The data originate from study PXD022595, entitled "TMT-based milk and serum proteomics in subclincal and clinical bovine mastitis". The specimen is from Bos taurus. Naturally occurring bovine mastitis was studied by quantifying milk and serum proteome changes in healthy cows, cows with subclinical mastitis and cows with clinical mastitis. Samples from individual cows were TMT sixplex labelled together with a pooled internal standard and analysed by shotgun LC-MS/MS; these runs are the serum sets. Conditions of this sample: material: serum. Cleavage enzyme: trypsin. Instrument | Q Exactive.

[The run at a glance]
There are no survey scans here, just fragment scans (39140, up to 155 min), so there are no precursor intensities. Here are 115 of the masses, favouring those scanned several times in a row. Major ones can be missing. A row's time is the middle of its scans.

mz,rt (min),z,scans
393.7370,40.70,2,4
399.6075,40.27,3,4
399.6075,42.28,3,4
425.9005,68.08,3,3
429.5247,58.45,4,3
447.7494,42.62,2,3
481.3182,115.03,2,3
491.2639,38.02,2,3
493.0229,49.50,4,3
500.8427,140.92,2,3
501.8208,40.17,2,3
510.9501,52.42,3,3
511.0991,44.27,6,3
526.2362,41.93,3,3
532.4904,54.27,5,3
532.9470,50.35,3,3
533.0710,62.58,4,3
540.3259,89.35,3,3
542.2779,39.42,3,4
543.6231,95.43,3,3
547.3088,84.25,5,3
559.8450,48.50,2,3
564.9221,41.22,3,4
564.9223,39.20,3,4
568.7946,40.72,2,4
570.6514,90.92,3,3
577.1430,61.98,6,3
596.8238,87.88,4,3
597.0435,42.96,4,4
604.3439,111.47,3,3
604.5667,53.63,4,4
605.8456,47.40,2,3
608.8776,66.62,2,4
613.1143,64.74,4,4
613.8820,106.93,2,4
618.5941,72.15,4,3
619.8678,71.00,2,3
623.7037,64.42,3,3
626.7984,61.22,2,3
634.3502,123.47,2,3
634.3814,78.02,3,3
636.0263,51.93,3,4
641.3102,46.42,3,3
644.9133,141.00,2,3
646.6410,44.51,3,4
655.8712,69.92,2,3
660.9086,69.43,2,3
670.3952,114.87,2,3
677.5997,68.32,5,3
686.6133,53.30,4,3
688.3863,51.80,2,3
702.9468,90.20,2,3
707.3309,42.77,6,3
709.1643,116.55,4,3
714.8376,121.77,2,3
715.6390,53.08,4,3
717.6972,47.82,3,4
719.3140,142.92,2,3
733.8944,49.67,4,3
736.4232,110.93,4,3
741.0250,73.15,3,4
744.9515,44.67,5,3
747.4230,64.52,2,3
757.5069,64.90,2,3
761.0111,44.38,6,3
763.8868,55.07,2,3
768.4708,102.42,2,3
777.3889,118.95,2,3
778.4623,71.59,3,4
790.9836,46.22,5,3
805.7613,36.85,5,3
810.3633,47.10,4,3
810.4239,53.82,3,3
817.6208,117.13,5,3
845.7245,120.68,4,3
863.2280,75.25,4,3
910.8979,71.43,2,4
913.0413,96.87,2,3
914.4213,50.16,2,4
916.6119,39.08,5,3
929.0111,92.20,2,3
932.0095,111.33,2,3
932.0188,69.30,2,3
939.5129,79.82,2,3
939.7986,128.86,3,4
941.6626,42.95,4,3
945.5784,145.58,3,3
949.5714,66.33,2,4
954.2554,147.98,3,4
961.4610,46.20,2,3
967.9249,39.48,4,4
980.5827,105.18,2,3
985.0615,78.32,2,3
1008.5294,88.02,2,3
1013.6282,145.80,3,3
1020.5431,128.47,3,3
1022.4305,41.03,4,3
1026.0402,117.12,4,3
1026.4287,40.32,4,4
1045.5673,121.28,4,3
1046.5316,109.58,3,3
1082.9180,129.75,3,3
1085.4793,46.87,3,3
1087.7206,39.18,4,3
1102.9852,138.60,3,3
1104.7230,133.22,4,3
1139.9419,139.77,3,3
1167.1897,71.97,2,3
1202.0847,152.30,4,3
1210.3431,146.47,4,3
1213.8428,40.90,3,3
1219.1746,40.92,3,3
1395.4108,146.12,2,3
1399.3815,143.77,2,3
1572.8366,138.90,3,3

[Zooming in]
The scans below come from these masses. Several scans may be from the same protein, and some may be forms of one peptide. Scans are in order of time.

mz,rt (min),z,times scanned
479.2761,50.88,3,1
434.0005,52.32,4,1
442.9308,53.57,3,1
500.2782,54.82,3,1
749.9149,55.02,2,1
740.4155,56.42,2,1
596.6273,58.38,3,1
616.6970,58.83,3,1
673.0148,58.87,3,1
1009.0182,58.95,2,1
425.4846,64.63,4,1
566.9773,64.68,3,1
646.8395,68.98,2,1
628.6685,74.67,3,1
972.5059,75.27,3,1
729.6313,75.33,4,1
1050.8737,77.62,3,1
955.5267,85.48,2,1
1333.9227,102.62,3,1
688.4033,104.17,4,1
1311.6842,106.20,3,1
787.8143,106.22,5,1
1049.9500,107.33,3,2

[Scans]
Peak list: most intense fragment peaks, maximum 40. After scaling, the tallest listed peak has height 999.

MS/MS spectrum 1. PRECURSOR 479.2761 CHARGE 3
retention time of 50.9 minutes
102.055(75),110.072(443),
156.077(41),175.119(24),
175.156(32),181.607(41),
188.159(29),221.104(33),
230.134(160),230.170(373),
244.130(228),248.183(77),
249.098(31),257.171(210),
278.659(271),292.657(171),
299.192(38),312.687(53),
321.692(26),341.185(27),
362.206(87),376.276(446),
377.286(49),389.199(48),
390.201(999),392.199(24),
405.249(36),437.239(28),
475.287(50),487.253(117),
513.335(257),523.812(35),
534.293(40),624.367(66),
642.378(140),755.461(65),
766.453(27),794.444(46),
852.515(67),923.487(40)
Assignments:
376.28,y1 +K[TMT6plex]
513.34,y2 +H
257.17,y2++
642.38,y3 +E
321.69,y3++
755.46,y4 +L
852.52,y5 +P
475.29,y6++ +P
523.81,y7++ +P
390.20,b1 +[TMT6plex]-C[Carbamidomethyl]
487.25,b2 +P
794.44,b5 +PPL
923.49,b6 +E
624.37,y3-H2O
312.69,y3-H2O++
362.21,a1
766.45,a5
405.25,PPPL internal
437.24,PPLE internal
534.29,PPPLE internal
102.06,imm(E)
110.07,imm(H)
230.17,tag ion
Best candidate: [TMT6plex]-C[Carbamidomethyl]PPPLEHK[TMT6plex]
Probability: 0.99
From: Histidine-rich glycoprotein (HRG, A0AAA9SPT2)

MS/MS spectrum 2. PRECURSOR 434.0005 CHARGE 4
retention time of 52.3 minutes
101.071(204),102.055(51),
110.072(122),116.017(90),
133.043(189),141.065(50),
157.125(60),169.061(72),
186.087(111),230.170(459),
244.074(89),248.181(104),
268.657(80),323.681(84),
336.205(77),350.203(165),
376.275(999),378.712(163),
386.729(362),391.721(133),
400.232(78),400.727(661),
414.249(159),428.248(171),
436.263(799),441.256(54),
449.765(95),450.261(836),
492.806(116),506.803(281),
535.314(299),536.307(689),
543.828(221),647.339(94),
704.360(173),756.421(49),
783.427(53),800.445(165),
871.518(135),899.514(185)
Assignments:
376.28,y1 +K[TMT6plex]
536.31,y2 +C[Carbamidomethyl]
268.66,y2++
350.20,b4++
800.45,b5 +T
400.73,b5++
899.51,b6 +V
450.26,b6++
506.80,b7++ +I
535.31,b8++ +G
647.34,y3-NH3
704.36,y4-NH3
783.43,b5-NH3
391.72,b5-H2O++
441.26,b6-H2O++
871.52,a6
186.09,GQ internal
101.07,imm(Q)
102.06,imm(E)
133.04,imm(C(cam))
230.17,tag ion
Best candidate: [TMT6plex]-RPSETVIGQC[Carbamidomethyl]K[TMT6plex]
Probability: 0.99
From: Histidine-rich glycoprotein (HRG, A0AAA9SPT2)

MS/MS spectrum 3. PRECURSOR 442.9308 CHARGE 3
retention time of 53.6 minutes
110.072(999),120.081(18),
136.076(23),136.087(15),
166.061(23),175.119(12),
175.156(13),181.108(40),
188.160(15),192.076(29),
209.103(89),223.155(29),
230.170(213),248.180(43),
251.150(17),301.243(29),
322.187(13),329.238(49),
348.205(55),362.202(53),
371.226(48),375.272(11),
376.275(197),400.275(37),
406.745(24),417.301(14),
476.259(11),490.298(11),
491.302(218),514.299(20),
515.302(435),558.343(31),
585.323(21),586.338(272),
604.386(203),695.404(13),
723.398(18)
Assignments:
376.28,y1 +K[TMT6plex]
491.30,y2 +D
604.39,y3 +L
371.23,y4++ +H
406.75,y5++ +A
329.24,b1 +[TMT6plex]-V
400.28,b2 +A
515.30,b3 +D
586.34,b4 +A
723.40,b5 +H
362.20,b5++
476.26,b7++ +LD
301.24,a1
558.34,a4
695.40,a5
181.11,AH-CO internal
209.10,AH internal
223.16,HL-CO internal
251.15,HL internal
322.19,AHL internal
110.07,imm(H)
230.17,tag ion
Best candidate: [TMT6plex]-VADAHLDK[TMT6plex]
Probability: 0.99
From: Histidine-rich glycoprotein (HRG, A0AAA9SPT2)

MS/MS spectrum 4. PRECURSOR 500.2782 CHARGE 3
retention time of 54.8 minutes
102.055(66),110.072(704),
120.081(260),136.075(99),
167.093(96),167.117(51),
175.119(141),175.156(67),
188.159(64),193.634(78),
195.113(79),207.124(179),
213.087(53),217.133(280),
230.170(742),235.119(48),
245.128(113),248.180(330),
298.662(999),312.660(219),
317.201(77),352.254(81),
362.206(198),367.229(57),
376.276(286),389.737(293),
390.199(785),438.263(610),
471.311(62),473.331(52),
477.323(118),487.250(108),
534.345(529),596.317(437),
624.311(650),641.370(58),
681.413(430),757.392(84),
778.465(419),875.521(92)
Assignments:
376.28,y1 +K[TMT6plex]
477.32,y2 +T
534.35,y3 +G
681.41,y4 +F
778.47,y5 +P
389.74,y5++
875.52,y6 +P
438.26,y6++
390.20,b1 +[TMT6plex]-C[Carbamidomethyl]
487.25,b2 +P
624.31,b3 +H
312.66,b3++
362.21,a1
596.32,a3
167.12,PP-CO internal
195.11,PP internal
207.12,PH-CO internal
217.13,PF-CO internal
235.12,PH internal
245.13,PF internal
110.07,imm(H)
120.08,imm(F)
230.17,tag ion
Best candidate: [TMT6plex]-C[Carbamidomethyl]PHPPFGTK[TMT6plex]
Probability: 0.99
From: Histidine-rich glycoprotein (HRG, A0AAA9SPT2)

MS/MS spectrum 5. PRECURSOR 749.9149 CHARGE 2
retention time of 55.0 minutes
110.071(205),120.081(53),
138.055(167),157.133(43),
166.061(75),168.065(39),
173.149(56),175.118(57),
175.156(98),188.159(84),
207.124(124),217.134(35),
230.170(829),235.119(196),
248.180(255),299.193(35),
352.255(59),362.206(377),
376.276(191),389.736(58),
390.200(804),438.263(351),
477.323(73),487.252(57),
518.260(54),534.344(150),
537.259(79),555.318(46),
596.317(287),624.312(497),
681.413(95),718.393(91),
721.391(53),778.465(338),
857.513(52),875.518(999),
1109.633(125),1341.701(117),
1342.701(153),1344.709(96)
Same neutral mass as scan 4, in a different charge state and at about the same time. The peaks in common include that scan's y1, y2, y3, y4, y5, y5++, y6 and y6++.
Assignments:
376.28,y1 +K[TMT6plex]
477.32,y2 +T
534.34,y3 +G
681.41,y4 +F
778.47,y5 +P
389.74,y5++
875.52,y6 +P
438.26,y6++
1109.63,y8 +PH
555.32,y8++
390.20,b1 +[TMT6plex]-C[Carbamidomethyl]
487.25,b2 +P
624.31,b3 +H
857.51,y6-H2O
362.21,a1
596.32,a3
207.12,PH-CO internal
235.12,PH internal
110.07,imm(H)
120.08,imm(F)
230.17,tag ion
Best candidate: [TMT6plex]-C[Carbamidomethyl]PHPPFGTK[TMT6plex]
Probability: 0.99
From: Histidine-rich glycoprotein (HRG, A0AAA9SPT2)

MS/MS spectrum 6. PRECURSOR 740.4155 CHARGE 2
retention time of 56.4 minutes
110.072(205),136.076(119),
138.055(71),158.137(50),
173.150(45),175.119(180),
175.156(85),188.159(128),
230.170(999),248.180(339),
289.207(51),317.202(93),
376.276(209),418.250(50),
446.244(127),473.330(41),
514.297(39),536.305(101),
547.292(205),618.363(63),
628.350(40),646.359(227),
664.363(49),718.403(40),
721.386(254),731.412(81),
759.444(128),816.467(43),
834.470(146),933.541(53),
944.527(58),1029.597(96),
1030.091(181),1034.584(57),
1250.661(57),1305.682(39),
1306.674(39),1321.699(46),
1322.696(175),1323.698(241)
Relative to scan 2, the neutral mass is about 253.16 Da lighter. Recurring here: scan 2's y1 and y2. Shifted by that mass: that scan's b5 to 547.29 (b3 here), b6 to 646.36 (b4 here).
Assignments:
376.28,y1 +K[TMT6plex]
536.31,y2 +C[Carbamidomethyl]
664.36,y3 +Q
721.39,y4 +G
834.47,y5 +I
933.54,y6 +V
1034.58,y7 +T
317.20,b1 +[TMT6plex]-S
446.24,b2 +E
547.29,b3 +T
646.36,b4 +V
759.44,b5 +I
816.47,b6 +G
944.53,b7 +Q
628.35,b4-H2O
289.21,a1
418.25,a2
618.36,a4
731.41,p-H2O++
230.17,tag ion
Best candidate: [TMT6plex]-SETVIGQC[Carbamidomethyl]K[TMT6plex]
Probability: 0.99
From: Histidine-rich glycoprotein (HRG, A0AAA9SPT2)

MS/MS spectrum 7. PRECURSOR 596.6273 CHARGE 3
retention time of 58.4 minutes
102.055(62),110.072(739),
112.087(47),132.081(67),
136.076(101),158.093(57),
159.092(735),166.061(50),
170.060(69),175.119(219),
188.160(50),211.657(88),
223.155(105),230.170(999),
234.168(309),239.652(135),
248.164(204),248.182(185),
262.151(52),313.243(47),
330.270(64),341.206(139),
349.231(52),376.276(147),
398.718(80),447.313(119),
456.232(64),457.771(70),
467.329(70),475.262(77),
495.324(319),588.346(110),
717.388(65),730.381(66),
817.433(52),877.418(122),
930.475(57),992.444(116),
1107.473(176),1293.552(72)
Assignments:
175.12,y1 +R
262.15,y2 +S
475.26,y4 +NV
588.35,y5 +L
717.39,y6 +E
877.42,y7 +C[Carbamidomethyl]
992.44,y8 +D
1107.47,y9 +D
1293.55,y10 +W
495.32,b2 +[TMT6plex]-KH
248.16,b2++
341.21,b3++ +W
398.72,b4++ +D
456.23,b5++ +D
158.09,y1-NH3
239.65,b2-NH3++
330.27,a1
467.33,a2
102.06,imm(E)
110.07,imm(H)
112.09,imm(R-NH3)
159.09,imm(W)
230.17,tag ion
Best candidate: [TMT6plex]-KHWDDC[Carbamidomethyl]ELNVSR
Probability: 0.60
Alternative assignments: K[TMT6plex]HWDDC[Carbamidomethyl]ELNVSR, probability 0.35
The peaks do not settle the modification site.
From: Histidine-rich glycoprotein (HRG, A0AAA9SPT2)

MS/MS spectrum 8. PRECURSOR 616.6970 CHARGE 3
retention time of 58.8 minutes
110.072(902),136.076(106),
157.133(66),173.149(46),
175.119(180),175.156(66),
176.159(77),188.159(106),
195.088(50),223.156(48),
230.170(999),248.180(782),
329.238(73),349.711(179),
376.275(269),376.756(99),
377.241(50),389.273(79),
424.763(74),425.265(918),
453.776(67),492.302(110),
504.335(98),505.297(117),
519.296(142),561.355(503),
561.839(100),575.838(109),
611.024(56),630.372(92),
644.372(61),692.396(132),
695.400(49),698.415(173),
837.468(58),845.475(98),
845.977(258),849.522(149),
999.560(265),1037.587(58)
Assignments:
376.28,y1 +K[TMT6plex]
504.34,y2 +Q
561.36,y3 +G
698.42,y4 +H
349.71,y4++
999.56,y7 +GML
377.24,b1 +[TMT6plex]-F
849.52,b3 +K[TMT6plex]N[Deamidated]
425.27,b3++
453.78,b4++ +G
1037.59,b5 +M
519.30,b5++
575.84,b6++ +L
644.37,b7++ +H
611.02,p-NH3+++
195.09,HG internal
110.07,imm(H)
230.17,tag ion
Best candidate: [TMT6plex]-FK[TMT6plex]N[Deamidated]GMLHGQK[TMT6plex]
Probability: 0.99
From: Beta-2-glycoprotein 1 (APOH, P17690)

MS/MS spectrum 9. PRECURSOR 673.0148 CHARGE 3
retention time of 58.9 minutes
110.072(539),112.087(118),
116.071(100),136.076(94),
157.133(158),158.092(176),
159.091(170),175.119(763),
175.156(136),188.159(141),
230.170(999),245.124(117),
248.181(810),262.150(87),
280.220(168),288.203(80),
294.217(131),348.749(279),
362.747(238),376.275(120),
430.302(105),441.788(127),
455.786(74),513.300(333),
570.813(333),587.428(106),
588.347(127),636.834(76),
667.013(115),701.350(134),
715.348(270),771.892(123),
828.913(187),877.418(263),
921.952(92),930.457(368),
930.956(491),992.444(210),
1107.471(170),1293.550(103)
Assignments:
175.12,y1 +R
262.15,y2 +S
588.35,y5 +LNV
877.42,y7 +C[Carbamidomethyl]E
992.44,y8 +D
1107.47,y9 +D
1293.55,y10 +W
587.43,b1 +[TMT6plex]-K[TMT6plex]
294.22,b1++
362.75,b2++ +H
455.79,b3++ +W
513.30,b4++ +D
570.81,b5++ +D
715.35,b7++ +C[Carbamidomethyl]E
771.89,b8++ +L
828.91,b9++ +N
158.09,y1-NH3
245.12,y2-NH3
667.01,p-H2O+++
110.07,imm(H)
112.09,imm(R-NH3)
159.09,imm(W)
230.17,tag ion
Best candidate: [TMT6plex]-K[TMT6plex]HWDDC[Carbamidomethyl]ELNVSR
Probability: 0.99
From: Histidine-rich glycoprotein (HRG, A0AAA9SPT2)

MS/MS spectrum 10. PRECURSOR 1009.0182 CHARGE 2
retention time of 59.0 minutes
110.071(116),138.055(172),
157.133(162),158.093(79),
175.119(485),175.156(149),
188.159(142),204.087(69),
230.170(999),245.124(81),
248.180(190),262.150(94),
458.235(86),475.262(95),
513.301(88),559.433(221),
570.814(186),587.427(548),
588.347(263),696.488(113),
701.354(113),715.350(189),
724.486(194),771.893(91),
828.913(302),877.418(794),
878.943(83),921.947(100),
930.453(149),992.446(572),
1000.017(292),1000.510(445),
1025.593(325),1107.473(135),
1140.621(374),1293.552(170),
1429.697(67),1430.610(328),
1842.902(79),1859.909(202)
The same neutral mass as scan 9, at another charge and at about the same time. The peaks in common include that scan's b9++, y1, y2, y5, y7, y8, y9 and y10.
Assignments:
175.12,y1 +R
262.15,y2 +S
475.26,y4 +NV
588.35,y5 +L
877.42,y7 +C[Carbamidomethyl]E
992.45,y8 +D
1107.47,y9 +D
1293.55,y10 +W
1430.61,y11 +H
587.43,b1 +[TMT6plex]-K[TMT6plex]
724.49,b2 +H
1025.59,b4 +WD
1140.62,b5 +D
1429.70,b7 +C[Carbamidomethyl]E
715.35,b7++
771.89,b8++ +L
828.91,b9++ +N
158.09,y1-NH3
245.12,y2-NH3
458.24,y4-NH3
559.43,a1
696.49,a2
1000.02,p-H2O++
1000.51,p-NH3++
110.07,imm(H)
230.17,tag ion
Best candidate: [TMT6plex]-K[TMT6plex]HWDDC[Carbamidomethyl]ELNVSR
Probability: 0.99
From: Histidine-rich glycoprotein (HRG, A0AAA9SPT2)

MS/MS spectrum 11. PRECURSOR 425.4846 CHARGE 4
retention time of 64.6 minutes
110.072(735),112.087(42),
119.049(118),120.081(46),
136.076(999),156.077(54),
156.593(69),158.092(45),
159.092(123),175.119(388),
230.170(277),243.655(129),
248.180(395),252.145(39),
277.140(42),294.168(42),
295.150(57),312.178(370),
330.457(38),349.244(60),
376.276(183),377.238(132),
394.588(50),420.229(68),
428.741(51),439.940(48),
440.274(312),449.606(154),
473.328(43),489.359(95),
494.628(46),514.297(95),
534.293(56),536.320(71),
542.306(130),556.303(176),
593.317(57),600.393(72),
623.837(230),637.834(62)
Assignments:
175.12,y1 +R
312.18,y2 +H
156.59,y2++
593.32,y9++
377.24,b1 +[TMT6plex]-F
514.30,b2 +H
428.74,b4++ +WR
556.30,b7++ +PTG
637.83,b8++ +Y
158.09,y1-NH3
294.17,y2-H2O
295.15,y2-NH3
420.23,b4-NH3++
349.24,a1
110.07,imm(H)
112.09,imm(R-NH3)
120.08,imm(F)
136.08,imm(Y)
159.09,imm(W)
230.17,tag ion
Best candidate: [TMT6plex]-FHWRPTGYIHR
Probability: 0.99
From: Histidine-rich glycoprotein (HRG, A0AAA9SPT2)

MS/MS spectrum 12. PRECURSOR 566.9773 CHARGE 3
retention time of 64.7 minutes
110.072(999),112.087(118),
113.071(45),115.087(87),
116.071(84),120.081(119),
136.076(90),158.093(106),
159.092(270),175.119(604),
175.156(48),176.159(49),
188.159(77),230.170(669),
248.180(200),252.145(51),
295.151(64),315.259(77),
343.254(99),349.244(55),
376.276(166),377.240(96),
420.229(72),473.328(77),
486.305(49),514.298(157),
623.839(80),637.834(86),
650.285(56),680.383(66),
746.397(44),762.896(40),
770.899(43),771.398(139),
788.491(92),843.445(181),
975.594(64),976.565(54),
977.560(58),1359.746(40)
Same neutral mass as scan 11, at another charge and at about the same time. Recurring here: that scan's b1, b2, b8++ and y1.
Assignments:
175.12,y1 +R
746.40,y6
843.45,y7 +P
377.24,b1 +[TMT6plex]-F
514.30,b2 +H
637.83,b8++
762.90,b10++ +IH
158.09,y1-NH3
295.15,y2-NH3
420.23,b4-NH3++
349.24,a1
486.31,a2
110.07,imm(H)
112.09,imm(R-NH3)
120.08,imm(F)
136.08,imm(Y)
159.09,imm(W)
230.17,tag ion
Best candidate: [TMT6plex]-FHWRPTGYIHR
Probability: 0.99
From: Histidine-rich glycoprotein (HRG, A0AAA9SPT2)

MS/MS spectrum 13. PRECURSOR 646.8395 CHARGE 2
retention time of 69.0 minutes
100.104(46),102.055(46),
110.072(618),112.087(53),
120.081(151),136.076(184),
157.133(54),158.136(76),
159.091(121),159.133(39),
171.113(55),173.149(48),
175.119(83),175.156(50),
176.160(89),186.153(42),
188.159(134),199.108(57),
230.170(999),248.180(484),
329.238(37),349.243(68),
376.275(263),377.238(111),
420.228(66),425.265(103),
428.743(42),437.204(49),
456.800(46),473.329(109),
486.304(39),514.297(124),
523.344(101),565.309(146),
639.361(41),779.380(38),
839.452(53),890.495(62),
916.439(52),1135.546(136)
Assignments:
437.20,y4
779.38,y6 +WR
916.44,y7 +H
377.24,b1 +[TMT6plex]-F
514.30,b2 +H
428.74,b4++ +WR
839.45,b4-NH3
420.23,b4-NH3++
349.24,a1
486.30,a2
110.07,imm(H)
112.09,imm(R-NH3)
120.08,imm(F)
136.08,imm(Y)
159.09,imm(W)
230.17,tag ion
Best candidate: [TMT6plex]-FHWRPTGY
Probability: 0.30
From: Histidine-rich glycoprotein (HRG, A0AAA9SPT2), if the peptide is right

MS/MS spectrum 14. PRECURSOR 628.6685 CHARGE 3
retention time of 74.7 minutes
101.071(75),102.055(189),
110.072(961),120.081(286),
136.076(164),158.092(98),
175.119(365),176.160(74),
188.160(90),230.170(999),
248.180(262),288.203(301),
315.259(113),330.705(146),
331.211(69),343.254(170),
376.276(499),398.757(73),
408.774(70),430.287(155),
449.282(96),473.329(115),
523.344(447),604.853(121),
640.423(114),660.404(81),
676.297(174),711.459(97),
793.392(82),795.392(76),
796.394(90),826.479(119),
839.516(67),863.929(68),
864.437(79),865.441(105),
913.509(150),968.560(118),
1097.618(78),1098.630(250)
Assignments:
376.28,y1 +K[TMT6plex]
604.85,y8++
676.30,b4
102.06,imm(E)
120.08,imm(F)
230.17,tag ion
Best candidate: [TMT6plex]-EN[Deamidated]SDFAPFRVDK[TMT6plex]
Probability: 0.35
From: Histidine-rich glycoprotein (HRG, A0AAA9SPT2), if the peptide is right

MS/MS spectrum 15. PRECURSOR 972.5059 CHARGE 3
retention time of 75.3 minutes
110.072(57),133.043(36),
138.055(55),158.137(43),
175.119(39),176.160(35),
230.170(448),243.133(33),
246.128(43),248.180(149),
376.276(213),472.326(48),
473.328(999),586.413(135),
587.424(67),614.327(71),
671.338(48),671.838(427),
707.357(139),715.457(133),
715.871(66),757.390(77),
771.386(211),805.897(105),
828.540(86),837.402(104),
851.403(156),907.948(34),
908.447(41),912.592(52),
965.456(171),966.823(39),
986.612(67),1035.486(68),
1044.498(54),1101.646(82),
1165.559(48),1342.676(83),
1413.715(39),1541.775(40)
Assignments:
376.28,y1 +K[TMT6plex]
473.33,y2 +P
586.41,y3 +I
715.46,y4 +E
828.54,y5 +I
986.61,y7 +GT
1101.65,y8 +D
587.42,b1 +[TMT6plex]-K[TMT6plex]
614.33,b6++
1342.68,b7 +D
671.84,b7++
1413.72,b8 +A
707.36,b8++
1541.78,b9 +Q
771.39,b9++
851.40,b10++ +C[Carbamidomethyl]
907.95,b11++ +I
965.46,b12++ +D
1044.50,b14++ +GT
1165.56,b16++ +IE
1035.49,b14-H2O++
966.82,p-NH3+++
243.13,IE internal
133.04,imm(C(cam))
230.17,tag ion
908.45,b11++ isotope
Best candidate: [TMT6plex]-K[TMT6plex]C[Carbamidomethyl]SYTEDAQC[Carbamidomethyl]IDGTIEIPK[TMT6plex]
Probability: 0.99
From: Beta-2-glycoprotein 1 (APOH, P17690)

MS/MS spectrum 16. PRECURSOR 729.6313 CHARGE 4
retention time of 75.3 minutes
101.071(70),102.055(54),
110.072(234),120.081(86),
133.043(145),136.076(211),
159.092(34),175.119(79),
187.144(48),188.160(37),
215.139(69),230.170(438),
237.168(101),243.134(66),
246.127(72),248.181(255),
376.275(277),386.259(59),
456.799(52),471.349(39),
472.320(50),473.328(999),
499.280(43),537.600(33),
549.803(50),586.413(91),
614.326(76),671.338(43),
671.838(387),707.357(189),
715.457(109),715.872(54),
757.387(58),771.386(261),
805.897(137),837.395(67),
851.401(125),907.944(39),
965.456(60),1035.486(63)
The same neutral mass as scan 15, in a different charge state and at about the same time. Recurring here: scan 15's b9++, b10++, b11++, b12++, y1, y2, y3 and y4.
Assignments:
376.28,y1 +K[TMT6plex]
473.33,y2 +P
237.17,y2++
586.41,y3 +I
715.46,y4 +E
499.28,b4++
549.80,b5++ +T
614.33,b6++ +E
671.84,b7++ +D
707.36,b8++ +A
771.39,b9++ +Q
851.40,b10++ +C[Carbamidomethyl]
907.94,b11++ +I
965.46,b12++ +D
1035.49,b14-H2O++
187.14,TI-CO internal
215.14,TI internal
243.13,IE internal
101.07,imm(Q)
102.06,imm(E)
133.04,imm(C(cam))
136.08,imm(Y)
230.17,tag ion
Best candidate: [TMT6plex]-K[TMT6plex]C[Carbamidomethyl]SYTEDAQC[Carbamidomethyl]IDGTIEIPK[TMT6plex]
Probability: 0.99
From: Beta-2-glycoprotein 1 (APOH, P17690)

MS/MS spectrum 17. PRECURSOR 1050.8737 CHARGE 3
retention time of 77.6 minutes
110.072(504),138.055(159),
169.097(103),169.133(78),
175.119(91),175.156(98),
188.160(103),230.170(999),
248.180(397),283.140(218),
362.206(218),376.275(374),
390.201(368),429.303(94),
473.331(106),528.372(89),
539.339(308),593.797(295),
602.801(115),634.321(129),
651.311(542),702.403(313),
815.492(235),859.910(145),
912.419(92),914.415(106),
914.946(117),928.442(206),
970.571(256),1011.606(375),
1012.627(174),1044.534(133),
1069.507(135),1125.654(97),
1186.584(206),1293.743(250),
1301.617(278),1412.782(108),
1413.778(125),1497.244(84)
Assignments:
376.28,y1 +K[TMT6plex]
539.34,y2 +Y
702.40,y3 +Y
815.49,y4 +L
1011.61,y6 +PV
1125.65,y7 +N
1293.74,y9 +PA
390.20,b1 +[TMT6plex]-C[Carbamidomethyl]
634.32,b3 +PF
1186.58,b8
593.80,b8++
1301.62,b9 +N[Deamidated]
651.31,b9++
859.91,b13++
928.44,b14++ +H
1069.51,b17++ +PAN
1413.78,y10-NH3
362.21,a1
1044.53,p-NH3+++
169.10,PA internal
283.14,PAN internal
110.07,imm(H)
230.17,tag ion
Best candidate: [TMT6plex]-C[Carbamidomethyl]PFPSRPDN[Deamidated]GFVNHPANPVLYYK[TMT6plex] isolated at M+2
Probability: 0.90
From: Beta-2-glycoprotein 1 (APOH, P17690)

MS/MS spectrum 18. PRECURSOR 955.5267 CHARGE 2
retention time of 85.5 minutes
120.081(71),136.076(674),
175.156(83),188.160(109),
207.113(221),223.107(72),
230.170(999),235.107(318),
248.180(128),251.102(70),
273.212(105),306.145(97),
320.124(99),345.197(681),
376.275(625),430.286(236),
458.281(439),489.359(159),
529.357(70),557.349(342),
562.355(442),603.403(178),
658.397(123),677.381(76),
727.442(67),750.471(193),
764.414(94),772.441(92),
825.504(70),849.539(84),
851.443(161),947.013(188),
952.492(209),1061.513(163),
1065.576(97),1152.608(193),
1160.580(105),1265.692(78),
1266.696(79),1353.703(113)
Assignments:
376.28,y1 +K[TMT6plex]
489.36,y2 +L
603.40,y3 +N
750.47,y4 +F
849.54,y5 +V
1353.70,y9
345.20,b1 +[TMT6plex]-D
458.28,b2 +I
557.35,b3 +V
658.40,b4 +T
772.44,b5 +N
1061.51,b7 +C[Carbamidomethyl]E
1160.58,b8 +V
430.29,a2
529.36,a3
947.01,p-NH3++
120.08,imm(F)
230.17,tag ion
Best candidate: [TMT6plex]-DIVTNC[Carbamidomethyl]EVFNLK[TMT6plex]
Probability: 0.99
From: Histidine-rich glycoprotein (HRG, A0AAA9SPT2)

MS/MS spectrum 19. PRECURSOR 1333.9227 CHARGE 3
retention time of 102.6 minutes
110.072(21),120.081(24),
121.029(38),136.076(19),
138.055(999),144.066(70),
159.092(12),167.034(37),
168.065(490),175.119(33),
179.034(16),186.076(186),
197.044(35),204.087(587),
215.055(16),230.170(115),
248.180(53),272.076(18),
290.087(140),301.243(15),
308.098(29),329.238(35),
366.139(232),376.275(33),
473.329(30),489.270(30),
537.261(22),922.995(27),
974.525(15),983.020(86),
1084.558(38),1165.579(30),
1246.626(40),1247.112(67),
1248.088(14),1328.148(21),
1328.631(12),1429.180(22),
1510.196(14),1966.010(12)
Assignments:
175.12,y1 +R
329.24,b1 +[TMT6plex]-V
489.27,b2 +C[Carbamidomethyl]
974.53,b7
301.24,a1
138.06,ox HexNAc fragment
144.07,ox HexNAc fragment
168.07,ox HexNAc-2H2O
186.08,ox HexNAc-H2O
204.09,ox HexNAc
366.14,ox HexHexNAc
983.02,Y1++
1084.56,Y2++
1165.58,Y3++
1246.63,Y4++
120.08,imm(F)
230.17,tag ion
Best candidate: [TMT6plex]-VC[Carbamidomethyl]PFAGILENGTVR carrying about 2238 Da of N-glycan of unsettled composition
Probability: 0.90
From: Beta-2-glycoprotein 1 (APOH, P17690)

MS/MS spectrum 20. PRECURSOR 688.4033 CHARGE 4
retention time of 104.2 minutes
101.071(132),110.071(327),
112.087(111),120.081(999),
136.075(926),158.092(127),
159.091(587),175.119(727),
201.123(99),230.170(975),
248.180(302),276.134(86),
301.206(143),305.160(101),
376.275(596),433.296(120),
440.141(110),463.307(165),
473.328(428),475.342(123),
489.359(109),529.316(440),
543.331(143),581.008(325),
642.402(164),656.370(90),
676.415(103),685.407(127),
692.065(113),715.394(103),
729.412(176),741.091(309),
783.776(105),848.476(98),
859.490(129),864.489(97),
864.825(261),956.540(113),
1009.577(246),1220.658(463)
Assignments:
175.12,y1 +R
676.42,y5
1009.58,y8 +GYL
301.21,b1 +[TMT6plex]-A
529.32,b3 +LD
642.40,b4 +L
581.01,b11+++
692.07,b14+++ +GYL
741.09,b15+++ +F
783.78,b16+++ +Q
158.09,y1-NH3
276.13,FQ internal
101.07,imm(Q)
112.09,imm(R-NH3)
120.08,imm(F)
136.08,imm(Y)
159.09,imm(W)
230.17,tag ion
Best candidate: [TMT6plex]-ALDLINK[TMT6plex]GRWDGYLFQLLR isolated at M+1
Probability: 0.85
From: Histidine-rich glycoprotein (HRG, A0AAA9SPT2)

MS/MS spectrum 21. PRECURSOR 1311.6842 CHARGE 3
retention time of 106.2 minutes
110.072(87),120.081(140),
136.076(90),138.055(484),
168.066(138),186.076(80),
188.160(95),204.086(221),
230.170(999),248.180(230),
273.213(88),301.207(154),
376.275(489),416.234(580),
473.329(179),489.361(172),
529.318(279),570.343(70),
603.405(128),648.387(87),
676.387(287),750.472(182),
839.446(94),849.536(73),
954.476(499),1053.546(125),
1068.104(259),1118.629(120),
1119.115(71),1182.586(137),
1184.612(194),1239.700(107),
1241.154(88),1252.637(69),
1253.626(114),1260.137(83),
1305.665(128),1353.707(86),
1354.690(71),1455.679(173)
Relative to scan 18, the neutral mass is about 2022.99 Da heavier. Shared peaks include scan 18's y1, y2, y3, y4, y5 and y9.
Assignments:
376.28,y1 +K[TMT6plex]
489.36,y2 +L
603.41,y3 +N
750.47,y4 +F
849.54,y5 +V
1353.71,y9
1068.10,y14++
1118.63,y15++ +T
1239.70,y17++ +LE
301.21,b1 +[TMT6plex]-A
416.23,b2 +D
529.32,b3 +L
676.39,b4 +F
839.45,b5 +Y
954.48,b6 +D
1053.55,b7 +V
1182.59,b8 +E
1253.63,b9 +A
1455.68,b11 +SD
1184.61,b17++
1241.15,b18++ +I
273.21,a1
1305.67,p-H2O+++
570.34,PK[TMT6plex]D internal
120.08,imm(F)
136.08,imm(Y)
230.17,tag ion
Best candidate: [TMT6plex]-ADLFYDVEASDLETPK[TMT6plex]DIVTNC[Carbamidomethyl]EVFNLK[TMT6plex]
Probability: 0.99
From: Histidine-rich glycoprotein (HRG, A0AAA9SPT2)

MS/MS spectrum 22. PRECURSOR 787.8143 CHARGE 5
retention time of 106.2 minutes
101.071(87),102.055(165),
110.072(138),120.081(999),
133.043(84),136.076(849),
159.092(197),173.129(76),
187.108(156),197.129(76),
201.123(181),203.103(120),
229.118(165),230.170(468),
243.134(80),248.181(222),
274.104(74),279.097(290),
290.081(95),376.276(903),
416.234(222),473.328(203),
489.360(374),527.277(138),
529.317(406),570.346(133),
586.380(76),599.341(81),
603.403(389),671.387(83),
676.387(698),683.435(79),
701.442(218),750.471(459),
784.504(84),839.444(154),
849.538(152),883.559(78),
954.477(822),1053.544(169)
Assignments:
376.28,y1 +K[TMT6plex]
489.36,y2 +L
603.40,y3 +N
750.47,y4 +F
849.54,y5 +V
416.23,b2 +[TMT6plex]-AD
529.32,b3 +L
676.39,b4 +F
839.44,b5 +Y
954.48,b6 +D
1053.54,b7 +V
586.38,y3-NH3
173.13,VT-CO internal
201.12,VT internal
229.12,DL internal
243.13,LE internal
274.10,ASD internal
279.10,YD internal
290.08,C[Carbamidomethyl]E internal
570.35,PK[TMT6plex]D internal
102.06,imm(E)
120.08,imm(F)
133.04,imm(C(cam))
136.08,imm(Y)
230.17,tag ion
Best candidate: [TMT6plex]-ADLFYDVEASDLETPK[TMT6plex]DIVTNC[Carbamidomethyl]EVFNLK[TMT6plex] isolated at M+2
Probability: 0.70
Alternative assignments: [TMT6plex]-ADLFYDVEASDLETPK[TMT6plex]DIVTN[Deamidated]C[Carbamidomethyl]EVFNLK[TMT6plex] isolated at M+1, probability 0.15
The 1 Da shift has two readings: isotope or deamidation.
From: Histidine-rich glycoprotein (HRG, A0AAA9SPT2)

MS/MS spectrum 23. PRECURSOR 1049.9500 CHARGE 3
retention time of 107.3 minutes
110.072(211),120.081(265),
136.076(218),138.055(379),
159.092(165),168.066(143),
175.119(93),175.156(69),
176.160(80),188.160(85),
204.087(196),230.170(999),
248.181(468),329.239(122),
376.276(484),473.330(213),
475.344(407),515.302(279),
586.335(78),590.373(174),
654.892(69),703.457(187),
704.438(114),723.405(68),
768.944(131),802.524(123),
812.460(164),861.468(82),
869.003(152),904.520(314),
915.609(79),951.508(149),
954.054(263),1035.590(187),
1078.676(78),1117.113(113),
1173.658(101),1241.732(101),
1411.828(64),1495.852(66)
Against scan 3, the neutral mass is about 1821.06 Da heavier. The peaks in common include scan 3's b1, b3, b4, b5 and y1.
Assignments:
376.28,y1 +K[TMT6plex]
475.34,y2 +V
590.37,y3 +D
703.46,y4 +L
802.52,y5 +V
915.61,y6 +L
1078.68,y7 +Y
1241.73,y8 +Y
1411.83,y10 +AV
329.24,b1 +[TMT6plex]-V
515.30,b3 +AD
586.34,b4 +A
723.41,b5 +H
951.51,b7 +LD
654.89,b8++ +K[TMT6plex]
768.94,b10++ +VE
812.46,b11++ +S
869.00,b12++ +I
904.52,b13++ +A
954.05,b14++ +V
1035.59,b15++ +Y
1117.11,b16++ +Y
1173.66,b17++ +L
110.07,imm(H)
136.08,imm(Y)
230.17,tag ion
Best candidate: [TMT6plex]-VADAHLDK[TMT6plex]VESIAVYYLVLDVK[TMT6plex]
Probability: 0.99
From: Histidine-rich glycoprotein (HRG, A0AAA9SPT2)

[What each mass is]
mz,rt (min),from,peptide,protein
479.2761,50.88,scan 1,[TMT6plex]-C[Carbamidomethyl]PPPLEHK[TMT6plex],HRG
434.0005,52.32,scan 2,[TMT6plex]-RPSETVIGQC[Carbamidomethyl]K[TMT6plex],HRG
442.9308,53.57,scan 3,[TMT6plex]-VADAHLDK[TMT6plex],HRG
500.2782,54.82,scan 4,[TMT6plex]-C[Carbamidomethyl]PHPPFGTK[TMT6plex],HRG
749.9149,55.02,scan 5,[TMT6plex]-C[Carbamidomethyl]PHPPFGTK[TMT6plex],HRG
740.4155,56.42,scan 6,[TMT6plex]-SETVIGQC[Carbamidomethyl]K[TMT6plex],HRG
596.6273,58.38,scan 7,[TMT6plex]-KHWDDC[Carbamidomethyl]ELNVSR (site uncertain),HRG
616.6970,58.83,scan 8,[TMT6plex]-FK[TMT6plex]N[Deamidated]GMLHGQK[TMT6plex],APOH
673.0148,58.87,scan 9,[TMT6plex]-K[TMT6plex]HWDDC[Carbamidomethyl]ELNVSR,HRG
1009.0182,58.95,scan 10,[TMT6plex]-K[TMT6plex]HWDDC[Carbamidomethyl]ELNVSR,HRG
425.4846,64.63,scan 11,[TMT6plex]-FHWRPTGYIHR,HRG
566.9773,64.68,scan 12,[TMT6plex]-FHWRPTGYIHR,HRG
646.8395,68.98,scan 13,[TMT6plex]-FHWRPTGY (only a guess),"HRG, if the peptide is right"
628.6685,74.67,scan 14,[TMT6plex]-EN[Deamidated]SDFAPFRVDK[TMT6plex] (only a guess),"HRG, if the peptide is right"
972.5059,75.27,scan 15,[TMT6plex]-K[TMT6plex]C[Carbamidomethyl]SYTEDAQC[Carbamidomethyl]IDGTIEIPK[TMT6plex],APOH
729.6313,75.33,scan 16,[TMT6plex]-K[TMT6plex]C[Carbamidomethyl]SYTEDAQC[Carbamidomethyl]IDGTIEIPK[TMT6plex],APOH
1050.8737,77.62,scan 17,[TMT6plex]-C[Carbamidomethyl]PFPSRPDN[Deamidated]GFVNHPANPVLYYK[TMT6plex] isolated at M+2,APOH
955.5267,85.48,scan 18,[TMT6plex]-DIVTNC[Carbamidomethyl]EVFNLK[TMT6plex],HRG
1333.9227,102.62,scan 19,[TMT6plex]-VC[Carbamidomethyl]PFAGILENGTVR carrying about 2238 Da of N-glycan of unsettled composition,APOH
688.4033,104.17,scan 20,[TMT6plex]-ALDLINK[TMT6plex]GRWDGYLFQLLR isolated at M+1,HRG
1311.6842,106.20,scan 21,[TMT6plex]-ADLFYDVEASDLETPK[TMT6plex]DIVTNC[Carbamidomethyl]EVFNLK[TMT6plex],HRG
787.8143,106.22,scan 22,[TMT6plex]-ADLFYDVEASDLETPK[TMT6plex]DIVTNC[Carbamidomethyl]EVFNLK[TMT6plex] isolated at M+2 (uncertain),HRG
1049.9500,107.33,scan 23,[TMT6plex]-VADAHLDK[TMT6plex]VESIAVYYLVLDVK[TMT6plex],HRG

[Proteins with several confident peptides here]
- Scans 1, 2, 3, 4, 5, 6, 7, 9, 10, 11, 12, 18, 20, 21, 22 and 23: 11 peptides of Histidine-rich glycoprotein (HRG, A0AAA9SPT2). These scans cover residues 65-105, 115-137, 251-278, 328-335, 358-366 and 489-499 of its 564 residues. Scans 13 and 14 may belong here too.
- Scans 8, 15, 16, 17 and 19: 4 peptides of Beta-2-glycoprotein 1 (APOH, P17690). These scans cover residues 83-96, 205-227, 286-295 and 306-324 of its 345 residues.